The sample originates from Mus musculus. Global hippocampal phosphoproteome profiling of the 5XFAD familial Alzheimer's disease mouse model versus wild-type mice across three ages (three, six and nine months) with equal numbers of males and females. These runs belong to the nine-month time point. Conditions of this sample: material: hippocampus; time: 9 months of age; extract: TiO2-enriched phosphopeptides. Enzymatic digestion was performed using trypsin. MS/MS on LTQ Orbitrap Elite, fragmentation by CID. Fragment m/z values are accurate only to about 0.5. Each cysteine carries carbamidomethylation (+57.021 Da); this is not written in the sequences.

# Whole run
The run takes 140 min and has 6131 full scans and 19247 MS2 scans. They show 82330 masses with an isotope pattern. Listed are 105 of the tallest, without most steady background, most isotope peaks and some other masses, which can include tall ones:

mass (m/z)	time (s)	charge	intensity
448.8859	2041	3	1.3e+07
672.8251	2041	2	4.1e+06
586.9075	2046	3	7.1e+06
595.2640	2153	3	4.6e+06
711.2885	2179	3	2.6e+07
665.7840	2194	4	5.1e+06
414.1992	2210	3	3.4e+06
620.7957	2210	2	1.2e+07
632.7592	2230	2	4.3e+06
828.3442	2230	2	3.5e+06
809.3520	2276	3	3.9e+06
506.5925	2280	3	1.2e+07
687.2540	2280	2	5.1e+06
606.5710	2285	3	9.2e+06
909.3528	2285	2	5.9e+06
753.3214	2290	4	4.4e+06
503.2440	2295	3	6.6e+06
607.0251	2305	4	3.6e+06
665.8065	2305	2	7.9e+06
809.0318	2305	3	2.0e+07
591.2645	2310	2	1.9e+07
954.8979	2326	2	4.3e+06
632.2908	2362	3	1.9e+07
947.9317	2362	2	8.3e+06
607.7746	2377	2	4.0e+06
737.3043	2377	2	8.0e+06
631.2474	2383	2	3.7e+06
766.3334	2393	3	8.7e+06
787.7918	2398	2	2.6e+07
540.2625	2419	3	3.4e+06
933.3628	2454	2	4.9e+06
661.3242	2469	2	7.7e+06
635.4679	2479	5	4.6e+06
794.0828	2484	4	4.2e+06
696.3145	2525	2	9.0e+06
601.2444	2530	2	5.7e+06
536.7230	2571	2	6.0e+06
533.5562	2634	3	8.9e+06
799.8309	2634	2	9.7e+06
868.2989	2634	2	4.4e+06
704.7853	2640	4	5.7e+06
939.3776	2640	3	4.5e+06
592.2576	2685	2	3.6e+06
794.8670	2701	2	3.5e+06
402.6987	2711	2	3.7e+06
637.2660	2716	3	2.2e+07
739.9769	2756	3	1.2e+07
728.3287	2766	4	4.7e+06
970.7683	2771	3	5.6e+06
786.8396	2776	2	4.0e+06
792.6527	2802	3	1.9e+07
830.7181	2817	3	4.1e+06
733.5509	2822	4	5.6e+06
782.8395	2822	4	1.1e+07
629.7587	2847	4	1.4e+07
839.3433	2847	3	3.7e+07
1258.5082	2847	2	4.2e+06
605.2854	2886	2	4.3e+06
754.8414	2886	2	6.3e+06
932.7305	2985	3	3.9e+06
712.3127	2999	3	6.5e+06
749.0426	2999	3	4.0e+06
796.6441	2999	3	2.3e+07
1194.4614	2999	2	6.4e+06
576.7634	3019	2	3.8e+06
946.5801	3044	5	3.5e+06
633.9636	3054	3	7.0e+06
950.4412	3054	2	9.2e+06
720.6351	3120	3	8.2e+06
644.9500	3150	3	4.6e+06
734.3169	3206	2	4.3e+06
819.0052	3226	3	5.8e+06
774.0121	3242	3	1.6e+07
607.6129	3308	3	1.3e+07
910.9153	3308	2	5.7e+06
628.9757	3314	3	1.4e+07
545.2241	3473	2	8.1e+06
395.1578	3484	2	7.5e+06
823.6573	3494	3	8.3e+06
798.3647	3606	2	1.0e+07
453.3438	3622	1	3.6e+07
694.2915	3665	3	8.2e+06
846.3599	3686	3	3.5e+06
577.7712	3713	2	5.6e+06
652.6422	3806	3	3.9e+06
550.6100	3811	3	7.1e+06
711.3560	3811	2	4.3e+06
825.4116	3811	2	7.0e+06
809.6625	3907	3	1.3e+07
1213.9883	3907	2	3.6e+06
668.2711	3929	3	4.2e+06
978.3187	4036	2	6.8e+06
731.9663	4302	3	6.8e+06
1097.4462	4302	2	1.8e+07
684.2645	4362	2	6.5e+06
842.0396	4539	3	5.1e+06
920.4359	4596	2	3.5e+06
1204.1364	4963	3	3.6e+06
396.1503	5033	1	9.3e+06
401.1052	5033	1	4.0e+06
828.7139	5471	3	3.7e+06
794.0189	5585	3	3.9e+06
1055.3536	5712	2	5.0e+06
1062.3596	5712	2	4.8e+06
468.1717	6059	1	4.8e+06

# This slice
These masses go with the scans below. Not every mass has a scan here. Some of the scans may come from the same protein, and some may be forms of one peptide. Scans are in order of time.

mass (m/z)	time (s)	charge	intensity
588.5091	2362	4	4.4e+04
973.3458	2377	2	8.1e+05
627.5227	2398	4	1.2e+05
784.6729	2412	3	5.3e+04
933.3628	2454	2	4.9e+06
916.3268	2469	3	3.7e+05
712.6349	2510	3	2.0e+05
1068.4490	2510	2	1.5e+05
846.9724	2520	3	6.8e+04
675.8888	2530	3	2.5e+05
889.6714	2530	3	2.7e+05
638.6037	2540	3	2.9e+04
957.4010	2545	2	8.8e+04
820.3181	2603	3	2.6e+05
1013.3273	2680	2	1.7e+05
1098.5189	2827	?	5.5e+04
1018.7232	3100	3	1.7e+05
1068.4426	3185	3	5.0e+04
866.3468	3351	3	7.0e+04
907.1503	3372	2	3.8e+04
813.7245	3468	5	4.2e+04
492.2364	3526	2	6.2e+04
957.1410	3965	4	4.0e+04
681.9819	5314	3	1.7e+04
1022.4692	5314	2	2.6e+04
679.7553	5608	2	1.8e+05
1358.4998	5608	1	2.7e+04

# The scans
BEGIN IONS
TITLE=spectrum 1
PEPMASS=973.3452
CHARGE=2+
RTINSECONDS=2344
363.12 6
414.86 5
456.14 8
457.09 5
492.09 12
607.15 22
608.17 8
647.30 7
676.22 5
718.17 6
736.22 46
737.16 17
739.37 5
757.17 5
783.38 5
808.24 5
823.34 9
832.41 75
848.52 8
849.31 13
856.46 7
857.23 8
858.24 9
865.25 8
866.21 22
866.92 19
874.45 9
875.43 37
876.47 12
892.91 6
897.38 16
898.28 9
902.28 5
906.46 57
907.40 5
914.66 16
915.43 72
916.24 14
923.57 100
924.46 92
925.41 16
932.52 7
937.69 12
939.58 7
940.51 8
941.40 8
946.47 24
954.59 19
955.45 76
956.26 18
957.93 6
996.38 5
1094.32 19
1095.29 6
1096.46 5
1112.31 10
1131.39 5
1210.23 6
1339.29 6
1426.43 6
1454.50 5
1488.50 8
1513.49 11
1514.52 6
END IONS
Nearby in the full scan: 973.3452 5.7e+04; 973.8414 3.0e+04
Rank 1: ESSEST(ph)NTT(ph)IEDEDTK
Confidence: outside chance
Other possibilities: ESSES(ph)TNTT(ph)IEDEDTK (outside chance); ESSEST(ph)NT(ph)TIEDEDTK (outside chance); ESSES(ph)TNT(ph)TIEDEDTK (outside chance)
Positional isomers that this scan does not fully resolve.
Interpreted peaks (top candidate):
- 363.12: y3
- 492.09: y4 or a5
- 607.15: y5
- 608.17: y5 13C
- 718.17: y6-H2O
- 736.22: y6
- 737.16: y6 13C
- 757.17: y12²⁺
- 849.31: y7
- 865.25: y14²⁺
- 916.24: b8
- 924.46: parent-H3PO4²⁺
- 1112.31: b10-H3PO4
- 1131.39: y9
- 1210.23: b10
- 1339.29: b11
- 1454.50: b12
- 1513.49: y12
- 1514.52: y12 13C

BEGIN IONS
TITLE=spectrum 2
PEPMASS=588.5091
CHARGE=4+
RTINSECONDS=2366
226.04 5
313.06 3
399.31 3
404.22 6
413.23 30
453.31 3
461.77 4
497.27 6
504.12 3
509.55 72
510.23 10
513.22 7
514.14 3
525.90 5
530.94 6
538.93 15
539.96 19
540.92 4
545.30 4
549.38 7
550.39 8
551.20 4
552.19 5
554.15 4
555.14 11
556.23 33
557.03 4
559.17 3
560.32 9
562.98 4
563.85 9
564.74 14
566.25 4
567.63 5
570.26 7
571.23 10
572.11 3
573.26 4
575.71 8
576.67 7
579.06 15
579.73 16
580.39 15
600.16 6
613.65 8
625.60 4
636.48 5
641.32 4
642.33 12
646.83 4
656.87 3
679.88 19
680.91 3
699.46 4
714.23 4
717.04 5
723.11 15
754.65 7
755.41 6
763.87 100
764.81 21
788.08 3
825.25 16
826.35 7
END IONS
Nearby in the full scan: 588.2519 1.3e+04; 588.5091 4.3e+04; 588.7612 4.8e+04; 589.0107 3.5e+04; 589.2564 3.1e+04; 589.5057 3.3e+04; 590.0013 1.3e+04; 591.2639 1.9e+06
Rank 1: LAAGAESPQPASGNS(ph)PSEDDRSK
Confidence: uncertain
Other possibilities: LAAGAESPQPASGNSPSEDDRS(ph)K (outside chance); LAAGAESPQPASGNSPS(ph)EDDRSK (outside chance)
Positional isomers that this scan does not fully resolve.
Interpreted peaks (top candidate):
- 313.06: b4
- 413.23: b9²⁺
- 509.55: y14³⁺
- 513.22: b6
- 514.14: b6 13C
- 560.32: b13-H2O²⁺
- 600.16: b7
- 613.65: y17³⁺
- 679.88: y12²⁺
- 723.11: y21³⁺
- 763.87: y14²⁺
- 825.25: b9
- 826.35: b9 13C

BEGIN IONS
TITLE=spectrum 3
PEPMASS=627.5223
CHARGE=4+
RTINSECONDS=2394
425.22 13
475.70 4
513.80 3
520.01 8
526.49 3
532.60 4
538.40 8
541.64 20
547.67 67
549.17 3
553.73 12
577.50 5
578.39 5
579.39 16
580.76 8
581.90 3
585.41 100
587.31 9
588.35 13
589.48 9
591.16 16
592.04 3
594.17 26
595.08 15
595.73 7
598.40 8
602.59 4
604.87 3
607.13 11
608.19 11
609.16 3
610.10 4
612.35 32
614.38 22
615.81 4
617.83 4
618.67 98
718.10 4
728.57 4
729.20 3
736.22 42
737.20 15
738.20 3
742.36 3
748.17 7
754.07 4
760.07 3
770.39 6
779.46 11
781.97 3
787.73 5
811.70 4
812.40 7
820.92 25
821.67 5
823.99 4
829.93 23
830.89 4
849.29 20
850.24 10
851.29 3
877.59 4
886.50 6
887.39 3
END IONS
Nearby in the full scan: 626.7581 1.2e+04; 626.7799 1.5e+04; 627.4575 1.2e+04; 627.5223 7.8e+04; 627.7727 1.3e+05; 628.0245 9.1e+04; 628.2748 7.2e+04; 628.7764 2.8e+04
Rank 1: KNDGVKESSES(ph)TNTTIEDEDTK
Confidence: outside chance
Other possibilities: KNDGVKESS(ph)ESTNTTIEDEDTK (outside chance); KNDGVKES(ph)SESTNTTIEDEDTK (outside chance); KNDGVKESSEST(ph)NTTIEDEDTK (outside chance)
Positional isomers that this scan does not fully resolve.
Interpreted peaks (top candidate):
- 425.22: y7²⁺
- 520.01: b14³⁺
- 553.73: b15³⁺
- 607.13: y5
- 612.35: b11-H2O²⁺
- 736.22: y6
- 737.20: y6 13C
- 779.46: b14²⁺
- 820.92: b15-H2O²⁺
- 829.93: b15²⁺
- 849.29: y7
- 850.24: y7 13C

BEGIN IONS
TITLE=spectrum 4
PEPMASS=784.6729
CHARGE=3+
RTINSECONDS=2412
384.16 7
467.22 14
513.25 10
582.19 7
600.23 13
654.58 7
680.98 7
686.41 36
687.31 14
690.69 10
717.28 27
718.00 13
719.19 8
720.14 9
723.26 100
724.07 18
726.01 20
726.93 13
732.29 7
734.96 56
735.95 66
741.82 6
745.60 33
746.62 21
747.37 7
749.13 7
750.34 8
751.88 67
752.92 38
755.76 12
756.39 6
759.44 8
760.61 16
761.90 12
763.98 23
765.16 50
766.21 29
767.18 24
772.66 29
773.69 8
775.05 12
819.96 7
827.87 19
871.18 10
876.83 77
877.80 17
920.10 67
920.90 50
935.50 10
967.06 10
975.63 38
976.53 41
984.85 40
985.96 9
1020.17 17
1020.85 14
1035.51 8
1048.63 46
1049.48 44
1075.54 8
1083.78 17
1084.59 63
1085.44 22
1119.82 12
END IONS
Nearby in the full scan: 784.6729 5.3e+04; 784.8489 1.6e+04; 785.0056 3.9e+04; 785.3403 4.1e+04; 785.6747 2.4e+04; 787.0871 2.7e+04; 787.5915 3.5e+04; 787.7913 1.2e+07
Rank 1: LAAGAESPQPASGNS(ph)PSEDDRSK via the M+1 peak
Confidence: uncertain
Other possibilities: LAAGAESPQPASGN(deam)SPSEDDRS(ph)K (outside chance); LAAGAESPQPAS(ph)GNSPSEDDRSK via the M+1 peak (outside chance); LAAGAESPQ(deam)PASGNSPSEDDRS(ph)K (outside chance)
Interpreted peaks (top candidate):
- 384.16: b5
- 467.22: y8²⁺
- 513.25: b6
- 582.19: b7-H2O
- 600.23: b7
- 723.26: y21³⁺
- 732.29: y6-NH3
- 751.88: parent-H3PO4³⁺
- 763.98: y14²⁺
- 827.87: y15²⁺
- 871.18: y17-H3PO4²⁺
- 876.83: y16²⁺
- 920.10: y17²⁺
- 935.50: y18-H3PO4²⁺
- 984.85: y18²⁺
- 1020.17: y19²⁺
- 1048.63: y20²⁺
- 1119.82: y22²⁺

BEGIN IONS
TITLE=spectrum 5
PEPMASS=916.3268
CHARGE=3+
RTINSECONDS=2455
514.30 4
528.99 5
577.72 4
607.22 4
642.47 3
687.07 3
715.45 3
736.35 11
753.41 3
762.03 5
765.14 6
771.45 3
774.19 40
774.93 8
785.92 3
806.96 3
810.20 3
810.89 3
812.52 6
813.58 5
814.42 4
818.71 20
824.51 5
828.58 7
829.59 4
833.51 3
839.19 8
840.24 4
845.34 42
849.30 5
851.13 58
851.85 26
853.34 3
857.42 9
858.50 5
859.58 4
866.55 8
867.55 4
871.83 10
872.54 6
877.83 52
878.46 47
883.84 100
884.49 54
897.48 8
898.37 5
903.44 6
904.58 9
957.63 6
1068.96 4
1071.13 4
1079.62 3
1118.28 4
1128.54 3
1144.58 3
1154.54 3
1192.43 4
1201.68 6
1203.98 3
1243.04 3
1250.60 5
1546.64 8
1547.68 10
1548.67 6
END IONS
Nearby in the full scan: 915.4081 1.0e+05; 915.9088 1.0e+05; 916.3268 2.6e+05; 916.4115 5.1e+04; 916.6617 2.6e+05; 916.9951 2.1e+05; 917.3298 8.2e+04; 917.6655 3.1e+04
Rank 1: KNDGVKESS(ph)ES(ph)T(ph)NTT(ph)IEDEDTK
Confidence: outside chance
Other possibilities: KNDGVKES(ph)SES(ph)T(ph)NTT(ph)IEDEDTK (outside chance); KNDGVKES(ph)SES(ph)TNT(ph)T(ph)IEDEDTK (outside chance); KNDGVKESS(ph)ES(ph)TNT(ph)T(ph)IEDEDTK (outside chance)
Positional isomers that this scan does not fully resolve.
Interpreted peaks (top candidate):
- 514.30: b5
- 528.99: b10-H3PO4²⁺
- 607.22: y5
- 642.47: b6
- 736.35: y6
- 753.41: b7-H2O
- 771.45: b7
- 810.20: b14-H3PO4²⁺
- 849.30: y7
- 883.84: parent-H3PO4³⁺
- 957.63: b16-H3PO4²⁺
- 1079.62: b18-H3PO4²⁺
- 1128.54: b18²⁺
- 1154.54: b10
- 1201.68: b20-H3PO4²⁺
- 1203.98: y20-H3PO4²⁺
- 1250.60: b20²⁺

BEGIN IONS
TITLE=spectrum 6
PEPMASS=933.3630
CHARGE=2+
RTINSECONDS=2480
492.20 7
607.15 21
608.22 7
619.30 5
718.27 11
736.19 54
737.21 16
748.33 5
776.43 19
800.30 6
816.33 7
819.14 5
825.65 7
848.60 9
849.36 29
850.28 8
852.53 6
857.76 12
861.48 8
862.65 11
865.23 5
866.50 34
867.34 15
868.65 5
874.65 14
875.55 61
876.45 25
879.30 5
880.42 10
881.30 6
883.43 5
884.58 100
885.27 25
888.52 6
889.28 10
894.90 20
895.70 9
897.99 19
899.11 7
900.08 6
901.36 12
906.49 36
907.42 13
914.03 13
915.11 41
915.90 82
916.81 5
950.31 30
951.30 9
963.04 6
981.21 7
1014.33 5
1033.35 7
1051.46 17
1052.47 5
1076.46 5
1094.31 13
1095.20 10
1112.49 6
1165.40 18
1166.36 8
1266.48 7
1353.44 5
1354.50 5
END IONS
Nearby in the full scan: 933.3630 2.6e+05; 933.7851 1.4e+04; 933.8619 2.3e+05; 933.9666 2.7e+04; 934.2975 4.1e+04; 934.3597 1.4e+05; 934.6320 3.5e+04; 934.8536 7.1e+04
Rank 1: ESS(ph)ESTNTTIEDEDTK
Confidence: favoured
Other possibilities: ESSES(ph)TNTTIEDEDTK (outside chance); ES(ph)SESTNTTIEDEDTK (outside chance)
Positional isomers that this scan does not fully resolve.
Interpreted peaks (top candidate):
- 492.20: y4
- 607.15: y5
- 608.22: y5 13C
- 718.27: y6-H2O
- 736.19: y6
- 737.21: y6 13C
- 776.43: y14-H3PO4²⁺
- 849.36: y7
- 850.28: y7 13C
- 868.65: y15²⁺
- 884.58: parent-H3PO4²⁺
- 950.31: y8
- 951.30: y8 13C
- 1033.35: y9-H2O
- 1051.46: y9
- 1052.47: y9 13C
- 1165.40: y10
- 1166.36: y10 13C
- 1266.48: y11
- 1353.44: y12
- 1354.50: y12 13C

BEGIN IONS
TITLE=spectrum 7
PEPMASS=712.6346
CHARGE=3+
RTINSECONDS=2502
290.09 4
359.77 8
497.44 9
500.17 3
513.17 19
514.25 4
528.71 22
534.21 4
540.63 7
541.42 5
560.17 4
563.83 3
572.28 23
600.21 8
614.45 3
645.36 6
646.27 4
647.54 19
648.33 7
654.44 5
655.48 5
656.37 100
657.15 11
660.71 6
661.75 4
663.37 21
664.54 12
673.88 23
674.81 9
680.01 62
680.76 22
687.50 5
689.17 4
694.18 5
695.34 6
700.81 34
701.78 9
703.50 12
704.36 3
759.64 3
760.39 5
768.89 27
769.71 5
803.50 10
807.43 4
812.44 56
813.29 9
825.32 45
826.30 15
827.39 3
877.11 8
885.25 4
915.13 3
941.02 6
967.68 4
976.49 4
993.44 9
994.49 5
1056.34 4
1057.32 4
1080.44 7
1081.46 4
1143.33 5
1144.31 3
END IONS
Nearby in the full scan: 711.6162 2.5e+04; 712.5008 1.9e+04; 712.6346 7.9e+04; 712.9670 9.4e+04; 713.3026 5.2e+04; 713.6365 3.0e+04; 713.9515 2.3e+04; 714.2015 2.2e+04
Rank 1: LAAGAESPQPASGNS(ph)PSEDDR
Confidence: secure
Other possibilities: n/a
Interpreted peaks:
- 290.09: y2
- 359.77: y6²⁺
- 497.44: b11²⁺
- 513.17: b6
- 514.25: b6 13C
- 528.71: y9²⁺
- 534.21: y4
- 572.28: y10²⁺
- 600.21: b7
- 656.37: y12²⁺
- 660.71: b15-H3PO4²⁺
- 680.01: parent-H3PO4³⁺
- 700.81: b15-H2O²⁺
- 768.89: y14²⁺
- 812.44: y15²⁺
- 825.32: b9
- 826.30: b9 13C
- 877.11: y16²⁺
- 885.25: y7
- 941.02: y18²⁺
- 993.44: b11
- 994.49: b11 13C
- 1056.34: y9
- 1057.32: y9 13C
- 1080.44: b12
- 1081.46: b12 13C
- 1143.33: y10
- 1144.31: y10 13C

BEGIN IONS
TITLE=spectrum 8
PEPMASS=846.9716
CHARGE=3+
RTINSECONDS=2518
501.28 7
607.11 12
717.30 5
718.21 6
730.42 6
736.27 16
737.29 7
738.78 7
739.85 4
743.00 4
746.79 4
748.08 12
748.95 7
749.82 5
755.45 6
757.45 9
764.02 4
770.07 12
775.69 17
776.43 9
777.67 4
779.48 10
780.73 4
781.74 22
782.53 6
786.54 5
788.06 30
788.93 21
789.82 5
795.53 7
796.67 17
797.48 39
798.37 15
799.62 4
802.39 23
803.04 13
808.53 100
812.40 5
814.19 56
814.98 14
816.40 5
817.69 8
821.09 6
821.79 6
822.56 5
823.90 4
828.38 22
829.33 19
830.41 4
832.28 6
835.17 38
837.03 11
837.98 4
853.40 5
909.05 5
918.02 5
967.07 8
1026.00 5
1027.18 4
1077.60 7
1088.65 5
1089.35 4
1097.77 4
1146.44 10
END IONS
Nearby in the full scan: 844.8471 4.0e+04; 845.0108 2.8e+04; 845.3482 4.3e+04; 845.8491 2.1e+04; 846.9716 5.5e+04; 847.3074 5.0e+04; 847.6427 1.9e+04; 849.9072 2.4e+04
Rank 1: NDGVKESS(ph)ES(ph)TNT(ph)TIEDEDTK
Confidence: outside chance
Other possibilities: NDGVKESS(ph)ES(ph)TNTT(ph)IEDEDTK (outside chance); NDGVKES(ph)SES(ph)TNT(ph)TIEDEDTK (outside chance); NDGVKES(ph)SES(ph)TNTT(ph)IEDEDTK (outside chance)
Positional isomers that this scan does not fully resolve.
Interpreted peaks (top candidate):
- 607.11: y5
- 730.42: b7
- 736.27: y6
- 737.29: y6 13C
- 757.45: y12²⁺
- 796.67: b14-H3PO4²⁺
- 814.19: parent-H3PO4³⁺
- 821.79: y13²⁺
- 837.03: b14-H2O²⁺
- 853.40: b15-H3PO4²⁺
- 918.02: b16-H3PO4²⁺
- 1146.44: b19²⁺ or y19-H2O²⁺

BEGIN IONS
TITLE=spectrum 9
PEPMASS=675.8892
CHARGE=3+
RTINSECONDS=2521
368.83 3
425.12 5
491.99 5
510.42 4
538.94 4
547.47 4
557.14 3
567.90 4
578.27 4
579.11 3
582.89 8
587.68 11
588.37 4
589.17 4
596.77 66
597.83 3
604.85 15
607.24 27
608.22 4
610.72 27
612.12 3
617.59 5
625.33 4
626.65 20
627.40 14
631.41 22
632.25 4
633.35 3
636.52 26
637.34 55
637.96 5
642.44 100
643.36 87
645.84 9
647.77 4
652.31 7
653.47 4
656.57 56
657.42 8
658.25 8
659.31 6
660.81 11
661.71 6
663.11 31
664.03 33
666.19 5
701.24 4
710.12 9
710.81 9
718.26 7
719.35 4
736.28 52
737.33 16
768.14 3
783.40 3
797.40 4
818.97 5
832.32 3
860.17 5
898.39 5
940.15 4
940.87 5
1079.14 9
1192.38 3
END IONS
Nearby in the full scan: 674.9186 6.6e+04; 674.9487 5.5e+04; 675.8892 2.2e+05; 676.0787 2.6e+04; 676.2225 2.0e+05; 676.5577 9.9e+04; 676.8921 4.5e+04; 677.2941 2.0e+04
Rank 1: ESS(ph)ESTNT(ph)T(ph)IEDEDTK
Confidence: outside chance
Other possibilities: ES(ph)SESTNT(ph)T(ph)IEDEDTK (outside chance); ESSES(ph)TNT(ph)T(ph)IEDEDTK (outside chance)
Positional isomers that this scan does not fully resolve.
Interpreted peaks (top candidate):
- 596.77: b10-H3PO4²⁺
- 607.24: y5
- 608.22: y5 13C
- 645.84: b10²⁺
- 663.11: y10²⁺
- 701.24: b6
- 710.12: b11²⁺
- 718.26: y6-H2O
- 719.35: y6-H2O 13C
- 736.28: y6
- 737.33: y6 13C
- 783.40: b13-H3PO4²⁺
- 898.39: b8-H3PO4
- 1192.38: b10-H3PO4

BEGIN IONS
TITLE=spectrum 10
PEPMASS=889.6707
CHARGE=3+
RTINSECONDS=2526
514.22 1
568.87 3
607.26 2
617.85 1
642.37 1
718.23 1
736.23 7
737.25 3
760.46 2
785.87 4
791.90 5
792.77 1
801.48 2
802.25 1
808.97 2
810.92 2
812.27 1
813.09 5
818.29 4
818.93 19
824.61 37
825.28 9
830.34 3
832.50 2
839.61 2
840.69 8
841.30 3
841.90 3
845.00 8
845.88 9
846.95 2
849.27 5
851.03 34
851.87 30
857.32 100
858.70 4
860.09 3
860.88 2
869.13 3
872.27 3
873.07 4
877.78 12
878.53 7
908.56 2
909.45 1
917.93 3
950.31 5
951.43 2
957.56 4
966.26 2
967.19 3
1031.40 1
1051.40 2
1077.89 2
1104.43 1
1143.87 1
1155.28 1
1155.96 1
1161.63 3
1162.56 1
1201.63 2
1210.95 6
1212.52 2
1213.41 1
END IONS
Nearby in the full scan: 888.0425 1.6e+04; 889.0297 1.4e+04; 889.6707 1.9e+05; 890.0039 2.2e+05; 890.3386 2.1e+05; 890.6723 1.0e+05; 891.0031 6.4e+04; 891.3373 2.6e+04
Rank 1: KNDGVKES(ph)S(ph)ES(ph)TNTTIEDEDTK
Confidence: uncertain
Other possibilities: KNDGVKES(ph)S(ph)EST(ph)NTTIEDEDTK (outside chance); KNDGVKESS(ph)ES(ph)T(ph)NTTIEDEDTK (outside chance); KNDGVKES(ph)SES(ph)T(ph)NTTIEDEDTK (outside chance)
Positional isomers that this scan does not fully resolve.
Interpreted peaks (top candidate):
- 568.87: b10-H3PO4²⁺
- 607.26: y5
- 736.23: y6
- 737.25: y6 13C
- 849.27: y7
- 857.32: parent-H3PO4³⁺
- 950.31: y8
- 951.43: y8 13C
- 966.26: b16²⁺
- 1161.63: b20-H3PO4²⁺

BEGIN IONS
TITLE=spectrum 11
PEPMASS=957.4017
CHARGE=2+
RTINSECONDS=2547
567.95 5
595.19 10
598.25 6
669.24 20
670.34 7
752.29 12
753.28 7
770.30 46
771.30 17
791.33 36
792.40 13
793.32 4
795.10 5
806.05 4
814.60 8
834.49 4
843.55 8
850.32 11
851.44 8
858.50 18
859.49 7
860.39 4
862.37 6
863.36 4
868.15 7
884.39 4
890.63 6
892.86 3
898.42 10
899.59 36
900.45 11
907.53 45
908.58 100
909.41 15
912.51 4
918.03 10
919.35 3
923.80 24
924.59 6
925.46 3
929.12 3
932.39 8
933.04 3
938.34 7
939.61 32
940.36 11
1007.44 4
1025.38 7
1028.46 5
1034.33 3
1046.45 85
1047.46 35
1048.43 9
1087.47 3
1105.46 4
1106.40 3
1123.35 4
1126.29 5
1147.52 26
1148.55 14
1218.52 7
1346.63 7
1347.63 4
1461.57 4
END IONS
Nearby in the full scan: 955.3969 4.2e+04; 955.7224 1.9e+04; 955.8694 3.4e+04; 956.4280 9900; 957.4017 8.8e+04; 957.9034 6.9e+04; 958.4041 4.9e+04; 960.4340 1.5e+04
Rank 1: VEGS(ph)N(deam)GAATPSAPVCGSGSK
Confidence: probable
Other possibilities: n/a
Interpreted peaks:
- 567.95: b5
- 595.19: y6
- 598.25: b7-H3PO4
- 669.24: b8-H3PO4
- 670.34: b8-H3PO4 13C
- 770.30: b9-H3PO4
- 771.30: b9-H3PO4 13C
- 791.33: y8
- 792.40: y8 13C
- 843.55: y18²⁺
- 850.32: b9-H2O
- 862.37: y9
- 863.36: y9 13C
- 868.15: b9
- 908.58: parent-H3PO4²⁺
- 932.39: y10-NH3
- 1025.38: b12-H3PO4
- 1028.46: y11-H2O
- 1034.33: b11-H2O
- 1046.45: y11
- 1047.46: y11 13C
- 1105.46: b12-H2O
- 1123.35: b12
- 1147.52: y12
- 1148.55: y12 13C
- 1218.52: y13
- 1346.63: y15
- 1347.63: y15 13C

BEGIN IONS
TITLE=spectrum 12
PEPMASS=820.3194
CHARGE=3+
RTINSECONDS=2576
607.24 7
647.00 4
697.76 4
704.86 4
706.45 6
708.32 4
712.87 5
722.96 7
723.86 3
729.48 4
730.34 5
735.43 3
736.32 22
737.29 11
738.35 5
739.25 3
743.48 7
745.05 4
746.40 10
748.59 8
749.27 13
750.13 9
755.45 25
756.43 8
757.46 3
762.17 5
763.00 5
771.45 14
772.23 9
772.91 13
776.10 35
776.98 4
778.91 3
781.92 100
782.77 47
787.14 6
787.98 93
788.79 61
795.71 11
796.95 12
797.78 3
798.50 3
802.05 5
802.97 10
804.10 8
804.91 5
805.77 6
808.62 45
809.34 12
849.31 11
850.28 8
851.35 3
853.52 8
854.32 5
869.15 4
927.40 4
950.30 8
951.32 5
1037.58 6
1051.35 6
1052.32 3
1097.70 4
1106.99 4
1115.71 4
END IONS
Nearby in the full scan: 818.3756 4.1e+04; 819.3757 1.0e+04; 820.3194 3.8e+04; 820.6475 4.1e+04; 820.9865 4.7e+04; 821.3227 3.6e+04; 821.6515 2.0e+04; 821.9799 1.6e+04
Rank 1: NDGVKESSES(ph)T(ph)NTTIEDEDTK
Confidence: uncertain
Other possibilities: NDGVKESS(ph)ES(ph)TNTTIEDEDTK (outside chance); NDGVKESS(ph)EST(ph)NTTIEDEDTK (outside chance); NDGVKES(ph)SES(ph)TNTTIEDEDTK (outside chance)
Positional isomers that this scan does not fully resolve.
Interpreted peaks (top candidate):
- 607.24: y5
- 706.45: b13-H3PO4²⁺
- 730.34: b7
- 736.32: y6
- 737.29: y6 13C
- 746.40: b13-H2O²⁺
- 755.45: b13²⁺
- 772.91: y13-H3PO4²⁺
- 787.98: parent-H3PO4³⁺
- 796.95: b14-H2O²⁺
- 849.31: y7
- 950.30: y8
- 951.32: y8 13C
- 1051.35: y9
- 1052.32: y9 13C

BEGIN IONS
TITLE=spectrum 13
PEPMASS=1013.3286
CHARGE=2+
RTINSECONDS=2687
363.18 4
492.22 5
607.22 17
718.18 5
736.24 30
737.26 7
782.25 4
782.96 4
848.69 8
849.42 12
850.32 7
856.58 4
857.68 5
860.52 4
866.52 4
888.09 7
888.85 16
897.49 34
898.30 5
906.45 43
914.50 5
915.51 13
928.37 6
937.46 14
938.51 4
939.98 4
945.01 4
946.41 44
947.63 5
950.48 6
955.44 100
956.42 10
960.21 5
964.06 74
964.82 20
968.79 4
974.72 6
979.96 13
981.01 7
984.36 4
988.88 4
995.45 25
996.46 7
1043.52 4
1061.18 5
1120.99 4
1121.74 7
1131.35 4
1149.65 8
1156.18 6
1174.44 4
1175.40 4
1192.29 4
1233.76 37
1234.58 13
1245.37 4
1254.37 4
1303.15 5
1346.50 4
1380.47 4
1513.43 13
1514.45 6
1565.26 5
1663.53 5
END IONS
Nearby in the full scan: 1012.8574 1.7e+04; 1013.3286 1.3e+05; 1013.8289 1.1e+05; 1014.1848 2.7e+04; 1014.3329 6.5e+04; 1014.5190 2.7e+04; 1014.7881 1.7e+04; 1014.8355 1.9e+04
Rank 1: ESS(ph)ES(ph)TNTT(ph)IEDEDTK
Confidence: outside chance
Other possibilities: ESS(ph)ES(ph)TNT(ph)TIEDEDTK (outside chance); ES(ph)SES(ph)TNTT(ph)IEDEDTK (outside chance); ES(ph)SES(ph)TNT(ph)TIEDEDTK (outside chance)
Positional isomers that this scan does not fully resolve.
Interpreted peaks (top candidate):
- 363.18: y3
- 492.22: y4
- 607.22: y5
- 718.18: y6-H2O
- 736.24: y6
- 737.26: y6 13C
- 849.42: y7
- 850.32: y7 13C
- 964.06: parent-H3PO4²⁺
- 1131.35: y9
- 1192.29: b10-H3PO4
- 1245.37: y10
- 1346.50: y11
- 1513.43: y12
- 1514.45: y12 13C
- 1565.26: b13-H3PO4
- 1663.53: b13

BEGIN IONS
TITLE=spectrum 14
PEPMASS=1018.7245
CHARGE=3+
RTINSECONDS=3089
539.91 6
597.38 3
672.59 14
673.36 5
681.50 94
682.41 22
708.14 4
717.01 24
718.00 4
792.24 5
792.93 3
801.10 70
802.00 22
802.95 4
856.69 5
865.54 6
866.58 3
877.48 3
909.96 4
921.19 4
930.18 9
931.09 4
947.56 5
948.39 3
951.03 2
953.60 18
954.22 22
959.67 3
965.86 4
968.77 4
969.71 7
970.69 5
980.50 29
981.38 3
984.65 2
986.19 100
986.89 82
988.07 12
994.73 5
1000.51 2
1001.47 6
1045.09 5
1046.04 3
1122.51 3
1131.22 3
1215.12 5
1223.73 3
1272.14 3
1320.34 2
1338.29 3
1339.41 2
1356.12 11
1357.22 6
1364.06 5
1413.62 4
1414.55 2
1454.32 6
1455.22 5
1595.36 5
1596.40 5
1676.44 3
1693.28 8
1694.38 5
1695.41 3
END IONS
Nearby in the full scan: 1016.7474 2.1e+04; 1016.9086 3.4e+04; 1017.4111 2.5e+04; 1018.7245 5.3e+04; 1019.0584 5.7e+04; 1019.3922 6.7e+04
Rank 1: TQS(ph)DDS(ph)GDDDEEPAAPADNSELHHTLK
Confidence: favoured
Other possibilities: T(ph)QSDDS(ph)GDDDEEPAAPADNSELHHTLK (outside chance); T(ph)QS(ph)DDSGDDDEEPAAPADNSELHHTLK (outside chance)
Positional isomers that this scan does not fully resolve.
Interpreted peaks (top candidate):
- 681.50: y12²⁺
- 717.01: y13²⁺
- 801.10: y15²⁺
- 865.54: y16²⁺
- 877.48: y7
- 930.18: y17²⁺
- 947.56: y8-NH3
- 948.39: y8-NH3 13C
- 986.19: parent-H3PO4³⁺
- 1045.09: y19²⁺
- 1131.22: y21²⁺
- 1272.14: y23²⁺
- 1364.06: y25-H3PO4²⁺
- 1454.32: b12
- 1455.22: b12 13C

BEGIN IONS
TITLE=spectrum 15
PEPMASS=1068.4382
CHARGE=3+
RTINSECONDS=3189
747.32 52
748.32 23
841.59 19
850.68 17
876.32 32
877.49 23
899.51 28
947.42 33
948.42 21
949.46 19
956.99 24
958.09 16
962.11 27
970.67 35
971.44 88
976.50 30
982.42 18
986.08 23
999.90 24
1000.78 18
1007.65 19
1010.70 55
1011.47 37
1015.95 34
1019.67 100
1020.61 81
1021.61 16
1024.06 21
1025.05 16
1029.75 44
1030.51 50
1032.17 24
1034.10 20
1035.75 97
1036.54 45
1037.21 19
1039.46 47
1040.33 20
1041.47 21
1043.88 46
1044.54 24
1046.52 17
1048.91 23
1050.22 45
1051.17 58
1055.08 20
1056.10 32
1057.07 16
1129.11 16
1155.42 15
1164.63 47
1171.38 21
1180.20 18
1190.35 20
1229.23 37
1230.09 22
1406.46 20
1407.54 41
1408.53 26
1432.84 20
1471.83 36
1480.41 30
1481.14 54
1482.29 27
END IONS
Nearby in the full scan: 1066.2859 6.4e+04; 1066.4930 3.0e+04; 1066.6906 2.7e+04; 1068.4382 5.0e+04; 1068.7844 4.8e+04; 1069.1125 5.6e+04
Rank 1: VQILERNES(ph)EECTEDTDQAEGTESEPK
Confidence: favoured
Other possibilities: VQILERNESEECT(ph)EDTDQAEGTESEPK (outside chance)
Positional isomers that this scan does not fully resolve.
Interpreted peaks (top candidate):
- 747.32: y7
- 748.32: y7 13C
- 850.68: b14-H3PO4²⁺
- 876.32: y8
- 899.51: b14²⁺
- 947.42: y9
- 948.42: y9 13C
- 956.99: b15²⁺
- 982.42: b8
- 1007.65: b16²⁺
- 1015.95: b17-H3PO4²⁺
- 1035.75: parent-H3PO4³⁺
- 1129.11: b18²⁺
- 1164.63: b19²⁺
- 1180.20: b20-H3PO4²⁺
- 1190.35: y11
- 1229.23: b20²⁺
- 1406.46: y13
- 1407.54: b11
- 1408.53: b11 13C

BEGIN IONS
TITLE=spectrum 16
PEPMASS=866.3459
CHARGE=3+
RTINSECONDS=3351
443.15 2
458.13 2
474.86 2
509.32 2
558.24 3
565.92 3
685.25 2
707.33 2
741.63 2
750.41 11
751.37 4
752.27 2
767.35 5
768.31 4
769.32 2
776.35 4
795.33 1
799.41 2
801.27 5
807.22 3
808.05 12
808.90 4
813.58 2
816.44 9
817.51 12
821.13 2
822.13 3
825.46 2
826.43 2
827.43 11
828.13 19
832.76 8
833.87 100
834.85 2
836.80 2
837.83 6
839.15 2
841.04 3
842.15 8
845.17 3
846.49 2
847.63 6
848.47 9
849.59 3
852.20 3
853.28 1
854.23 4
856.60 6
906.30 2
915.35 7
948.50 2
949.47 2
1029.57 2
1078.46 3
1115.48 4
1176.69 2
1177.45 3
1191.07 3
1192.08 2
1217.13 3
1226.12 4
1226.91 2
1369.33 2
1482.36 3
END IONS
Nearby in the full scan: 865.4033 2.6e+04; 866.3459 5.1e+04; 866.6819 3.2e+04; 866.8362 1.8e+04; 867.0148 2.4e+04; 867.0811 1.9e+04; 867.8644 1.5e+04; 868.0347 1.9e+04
Rank 1: S(ph)NSQCDSHDEEIS(ph)PTPPNPVVK
Confidence: uncertain
Other possibilities: SNS(ph)QCDSHDEEIS(ph)PTPPNPVVK (uncertain); SNSQCDS(ph)HDEEIS(ph)PTPPNPVVK (outside chance)
Positional isomers that this scan does not fully resolve.
Interpreted peaks (top candidate):
- 474.86: y9²⁺
- 558.24: y10²⁺
- 565.92: y11-H3PO4²⁺
- 685.25: b11²⁺
- 750.41: y7
- 751.37: y7 13C
- 776.35: b13-H3PO4²⁺
- 801.27: y14²⁺
- 816.44: b13-H2O²⁺
- 821.13: y15-H3PO4²⁺
- 833.87: parent-H3PO4³⁺
- 842.15: b7-NH3
- 915.35: b15-H2O²⁺
- 948.50: y9
- 949.47: y9 13C
- 1115.48: y10
- 1177.45: b21-H3PO4²⁺
- 1226.12: b21²⁺
- 1369.33: b11
- 1482.36: b12

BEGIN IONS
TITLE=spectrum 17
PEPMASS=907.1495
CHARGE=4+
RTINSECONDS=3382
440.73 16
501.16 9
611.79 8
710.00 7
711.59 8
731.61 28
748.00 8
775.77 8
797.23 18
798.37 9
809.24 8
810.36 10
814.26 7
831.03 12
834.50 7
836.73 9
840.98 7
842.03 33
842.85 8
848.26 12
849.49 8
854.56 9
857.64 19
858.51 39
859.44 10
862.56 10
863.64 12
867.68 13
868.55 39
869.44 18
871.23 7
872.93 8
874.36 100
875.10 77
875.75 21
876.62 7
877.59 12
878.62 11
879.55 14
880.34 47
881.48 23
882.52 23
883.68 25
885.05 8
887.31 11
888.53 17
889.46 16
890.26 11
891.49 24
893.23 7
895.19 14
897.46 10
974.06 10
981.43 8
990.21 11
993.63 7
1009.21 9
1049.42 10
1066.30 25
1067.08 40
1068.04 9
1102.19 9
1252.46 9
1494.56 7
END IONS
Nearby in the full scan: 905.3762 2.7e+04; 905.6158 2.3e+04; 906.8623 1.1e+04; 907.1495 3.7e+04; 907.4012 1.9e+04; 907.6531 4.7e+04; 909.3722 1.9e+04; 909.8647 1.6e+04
Rank 1: DGQAEPAQPEQAAEAPAESSAQPNQLEPGASS(ph)PER via the M+1 peak
Confidence: favoured
Other possibilities: DGQAEPAQPEQAAEAPAESSAQPNQLEPGAS(ph)SPER via the M+1 peak (outside chance); DGQAEPAQPEQAAEAPAESSAQPN(deam)QLEPGAS(ph)SPER (outside chance)
Interpreted peaks (top candidate):
- 440.73: y8²⁺
- 501.16: b5
- 731.61: y13²⁺
- 797.23: b8
- 798.37: b8 13C
- 874.36: y16²⁺
- 880.34: y8
- 881.48: y8 13C
- 882.52: parent-H3PO4⁴⁺
- 1009.21: y9 or y19-H2O²⁺
- 1066.30: y20²⁺
- 1102.19: y21²⁺
- 1252.46: b25²⁺ or y25-H3PO4²⁺

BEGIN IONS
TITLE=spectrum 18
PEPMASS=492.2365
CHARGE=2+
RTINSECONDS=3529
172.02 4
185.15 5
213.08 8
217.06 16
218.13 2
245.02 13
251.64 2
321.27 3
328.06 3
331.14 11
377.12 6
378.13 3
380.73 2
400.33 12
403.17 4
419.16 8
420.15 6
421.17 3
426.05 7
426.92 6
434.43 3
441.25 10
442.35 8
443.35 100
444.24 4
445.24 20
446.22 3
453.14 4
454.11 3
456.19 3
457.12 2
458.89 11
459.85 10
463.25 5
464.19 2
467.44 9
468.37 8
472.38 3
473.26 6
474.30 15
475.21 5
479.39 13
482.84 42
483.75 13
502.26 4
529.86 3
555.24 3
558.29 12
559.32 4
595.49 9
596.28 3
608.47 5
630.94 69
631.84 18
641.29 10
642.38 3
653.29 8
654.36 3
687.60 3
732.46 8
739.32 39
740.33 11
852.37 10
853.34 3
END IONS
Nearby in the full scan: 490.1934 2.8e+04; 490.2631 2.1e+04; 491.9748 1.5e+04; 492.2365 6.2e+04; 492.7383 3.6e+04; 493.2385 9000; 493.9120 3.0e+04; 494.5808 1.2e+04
Rank 1: MLT(ph)INPSK
Confidence: secure
Other possibilities: n/a
Interpreted peaks:
- 217.06: a2 or y2-NH3
- 245.02: b2
- 328.06: b3-H3PO4
- 331.14: y3
- 426.05: b3
- 441.25: b4-H3PO4
- 443.35: parent-H3PO4²⁺
- 445.24: y4
- 446.22: y4 13C
- 482.84: parent-H2O²⁺
- 555.24: b5-H3PO4
- 558.29: y5
- 559.32: y5 13C
- 641.29: y6-H3PO4
- 642.38: y6-H3PO4 13C
- 653.29: b5
- 654.36: b5 13C
- 739.32: y6
- 740.33: y6 13C
- 852.37: y7
- 853.34: y7 13C

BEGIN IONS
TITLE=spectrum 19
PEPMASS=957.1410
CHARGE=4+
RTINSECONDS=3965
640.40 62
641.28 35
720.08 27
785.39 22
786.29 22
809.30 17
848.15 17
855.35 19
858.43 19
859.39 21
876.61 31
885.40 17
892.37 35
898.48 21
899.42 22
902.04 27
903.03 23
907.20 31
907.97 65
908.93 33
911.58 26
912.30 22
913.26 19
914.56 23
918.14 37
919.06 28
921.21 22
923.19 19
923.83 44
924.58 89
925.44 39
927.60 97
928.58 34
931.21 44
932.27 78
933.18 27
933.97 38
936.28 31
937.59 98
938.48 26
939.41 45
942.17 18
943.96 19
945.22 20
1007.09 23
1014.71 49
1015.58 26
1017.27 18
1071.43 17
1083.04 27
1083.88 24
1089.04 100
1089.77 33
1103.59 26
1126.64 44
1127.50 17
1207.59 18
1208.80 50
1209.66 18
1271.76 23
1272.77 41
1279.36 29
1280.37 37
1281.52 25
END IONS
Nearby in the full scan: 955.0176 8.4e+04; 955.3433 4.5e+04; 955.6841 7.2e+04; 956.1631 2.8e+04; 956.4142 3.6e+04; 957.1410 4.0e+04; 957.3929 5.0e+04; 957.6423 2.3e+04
Rank 1: not identified

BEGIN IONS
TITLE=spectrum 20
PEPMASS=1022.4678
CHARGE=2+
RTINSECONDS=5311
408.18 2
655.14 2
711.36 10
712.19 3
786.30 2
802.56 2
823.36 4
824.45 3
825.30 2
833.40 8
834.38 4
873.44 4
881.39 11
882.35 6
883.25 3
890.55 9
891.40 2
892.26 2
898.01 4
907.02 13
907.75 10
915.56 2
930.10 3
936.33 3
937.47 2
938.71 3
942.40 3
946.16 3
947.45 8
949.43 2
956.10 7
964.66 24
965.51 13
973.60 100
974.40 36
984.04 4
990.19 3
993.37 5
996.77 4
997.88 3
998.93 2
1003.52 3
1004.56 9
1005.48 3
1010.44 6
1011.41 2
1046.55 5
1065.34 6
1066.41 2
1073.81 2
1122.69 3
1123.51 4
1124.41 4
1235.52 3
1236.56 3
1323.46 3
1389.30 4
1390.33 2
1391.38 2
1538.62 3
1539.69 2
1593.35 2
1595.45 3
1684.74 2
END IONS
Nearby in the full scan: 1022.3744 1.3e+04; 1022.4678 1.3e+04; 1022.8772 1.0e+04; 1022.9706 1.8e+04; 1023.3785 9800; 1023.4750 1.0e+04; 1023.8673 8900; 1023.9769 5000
Rank 1: S(ph)PPSGSQSLLEGIMTASSSK
Confidence: secure
Other possibilities: n/a
Interpreted peaks:
- 711.36: y7
- 712.19: y7 13C
- 823.36: b9-H3PO4
- 881.39: y9
- 882.35: y9 13C
- 890.55: y18²⁺
- 936.33: b10-H3PO4
- 937.47: b10-H3PO4 13C
- 973.60: parent-H3PO4²⁺
- 993.37: y10-NH3
- 1010.44: y10
- 1011.41: y10 13C
- 1065.34: b11-H3PO4
- 1066.41: b11-H3PO4 13C
- 1122.69: b12-H3PO4
- 1123.51: y11
- 1235.52: b13-H3PO4

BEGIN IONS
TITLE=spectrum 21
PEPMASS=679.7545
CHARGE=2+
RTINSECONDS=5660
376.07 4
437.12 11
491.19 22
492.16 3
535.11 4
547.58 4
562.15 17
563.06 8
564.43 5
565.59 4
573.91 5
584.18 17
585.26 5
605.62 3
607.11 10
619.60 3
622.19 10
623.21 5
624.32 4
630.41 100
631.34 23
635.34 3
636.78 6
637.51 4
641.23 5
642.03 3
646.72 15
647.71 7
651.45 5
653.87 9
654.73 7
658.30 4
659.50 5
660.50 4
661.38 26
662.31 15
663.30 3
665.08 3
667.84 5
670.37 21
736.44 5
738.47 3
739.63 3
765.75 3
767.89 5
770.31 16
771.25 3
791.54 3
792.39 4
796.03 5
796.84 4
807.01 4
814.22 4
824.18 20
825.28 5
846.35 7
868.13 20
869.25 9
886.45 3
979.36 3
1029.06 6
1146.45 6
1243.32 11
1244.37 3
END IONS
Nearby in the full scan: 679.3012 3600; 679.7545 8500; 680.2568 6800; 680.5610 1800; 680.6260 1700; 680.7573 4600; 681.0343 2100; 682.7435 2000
Rank 1: GFS(ph)YFGEDLM(ox)P
Confidence: secure
Other possibilities: n/a
Interpreted peaks:
- 376.07: y3
- 437.12: b4-H3PO4
- 491.19: y4
- 492.16: y4 13C
- 535.11: b4
- 584.18: b5-H3PO4
- 585.26: b5-H3PO4 13C
- 630.41: parent-H3PO4²⁺
- 641.23: b6-H3PO4
- 770.31: b7-H3PO4
- 771.25: b7-H3PO4 13C
- 824.18: y7
- 825.28: y7 13C
- 868.13: b7
- 869.25: b7 13C
- 1243.32: b10
- 1244.37: b10 13C

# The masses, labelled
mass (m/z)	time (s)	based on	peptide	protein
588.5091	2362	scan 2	LAAGAESPQPASGNS(ph)PSEDDRSK (site uncertain)	Prkce
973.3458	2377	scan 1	ESSEST(ph)NTT(ph)IEDEDTK (site uncertain)	Camk2a
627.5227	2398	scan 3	KNDGVKESSES(ph)TNTTIEDEDTK (site uncertain)	Camk2a
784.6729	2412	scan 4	LAAGAESPQPASGNS(ph)PSEDDRSK via the M+1 peak (only a guess)	Prkce, if the peptide is right
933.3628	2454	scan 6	ESS(ph)ESTNTTIEDEDTK (site uncertain)	Camk2a
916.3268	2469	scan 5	KNDGVKESS(ph)ES(ph)T(ph)NTT(ph)IEDEDTK (only a guess)	Camk2a, if the peptide is right
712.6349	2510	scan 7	LAAGAESPQPASGNS(ph)PSEDDR	Prkce
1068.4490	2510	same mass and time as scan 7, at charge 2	LAAGAESPQPASGNS(ph)PSEDDR	Prkce
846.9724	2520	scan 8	NDGVKESS(ph)ES(ph)TNT(ph)TIEDEDTK (only a guess)	Camk2a, if the peptide is right
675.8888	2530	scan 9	ESS(ph)ESTNT(ph)T(ph)IEDEDTK (only a guess)	Camk2a, if the peptide is right
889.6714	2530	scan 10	KNDGVKES(ph)S(ph)ES(ph)TNTTIEDEDTK (site uncertain)	Camk2a
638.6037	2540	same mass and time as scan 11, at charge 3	VEGS(ph)N(deam)GAATPSAPVCGSGSK	Srcin1
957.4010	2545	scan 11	VEGS(ph)N(deam)GAATPSAPVCGSGSK	Srcin1
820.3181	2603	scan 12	NDGVKESSES(ph)T(ph)NTTIEDEDTK (only a guess)	Camk2a, if the peptide is right
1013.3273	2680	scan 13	ESS(ph)ES(ph)TNTT(ph)IEDEDTK (only a guess)	Camk2a, if the peptide is right
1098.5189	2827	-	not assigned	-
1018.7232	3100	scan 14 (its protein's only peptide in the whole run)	TQS(ph)DDS(ph)GDDDEEPAAPADNSELHHTLK (site uncertain)	Osbp2 (rests on one peptide)
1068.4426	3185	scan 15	VQILERNES(ph)EECTEDTDQAEGTESEPK (site uncertain)	Zbtb20
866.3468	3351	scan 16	S(ph)NSQCDSHDEEIS(ph)PTPPNPVVK (site uncertain)	Prkar1b
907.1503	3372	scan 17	DGQAEPAQPEQAAEAPAESSAQPNQLEPGASS(ph)PER via the M+1 peak (modification uncertain)	Zbtb20
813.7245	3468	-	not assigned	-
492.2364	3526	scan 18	MLT(ph)INPSK	Camk2a
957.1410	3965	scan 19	not assigned	-
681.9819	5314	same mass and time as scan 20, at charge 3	S(ph)PPSGSQSLLEGIMTASSSK	Tnks1bp1
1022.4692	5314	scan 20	S(ph)PPSGSQSLLEGIMTASSSK	Tnks1bp1
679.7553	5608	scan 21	GFS(ph)YFGEDLM(ox)P	Prkce
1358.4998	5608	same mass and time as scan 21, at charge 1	GFS(ph)YFGEDLM(ox)P	Prkce

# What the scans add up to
- Scans 1, 3, 6, 10 and 18: 3 peptides of Calcium/calmodulin-dependent protein kinase type II subunit alpha (Camk2a, P11798). These scans cover residues 251-258 and 323-344 of its 478 residues. Scans 5, 8, 9, 12 and 13 may belong here too.
- Scans 2, 7 and 21: 3 peptides of Protein kinase C epsilon type (Prkce, P16054). These scans cover residues 323-345 and 727-737 of its 737 residues. Scan 4 may belong here too.
- Scans 15 and 17: 2 peptides of Zinc finger and BTB domain-containing protein 20 (Zbtb20, Q8K0L9). These scans cover residues 345-371 and 401-435 of its 741 residues.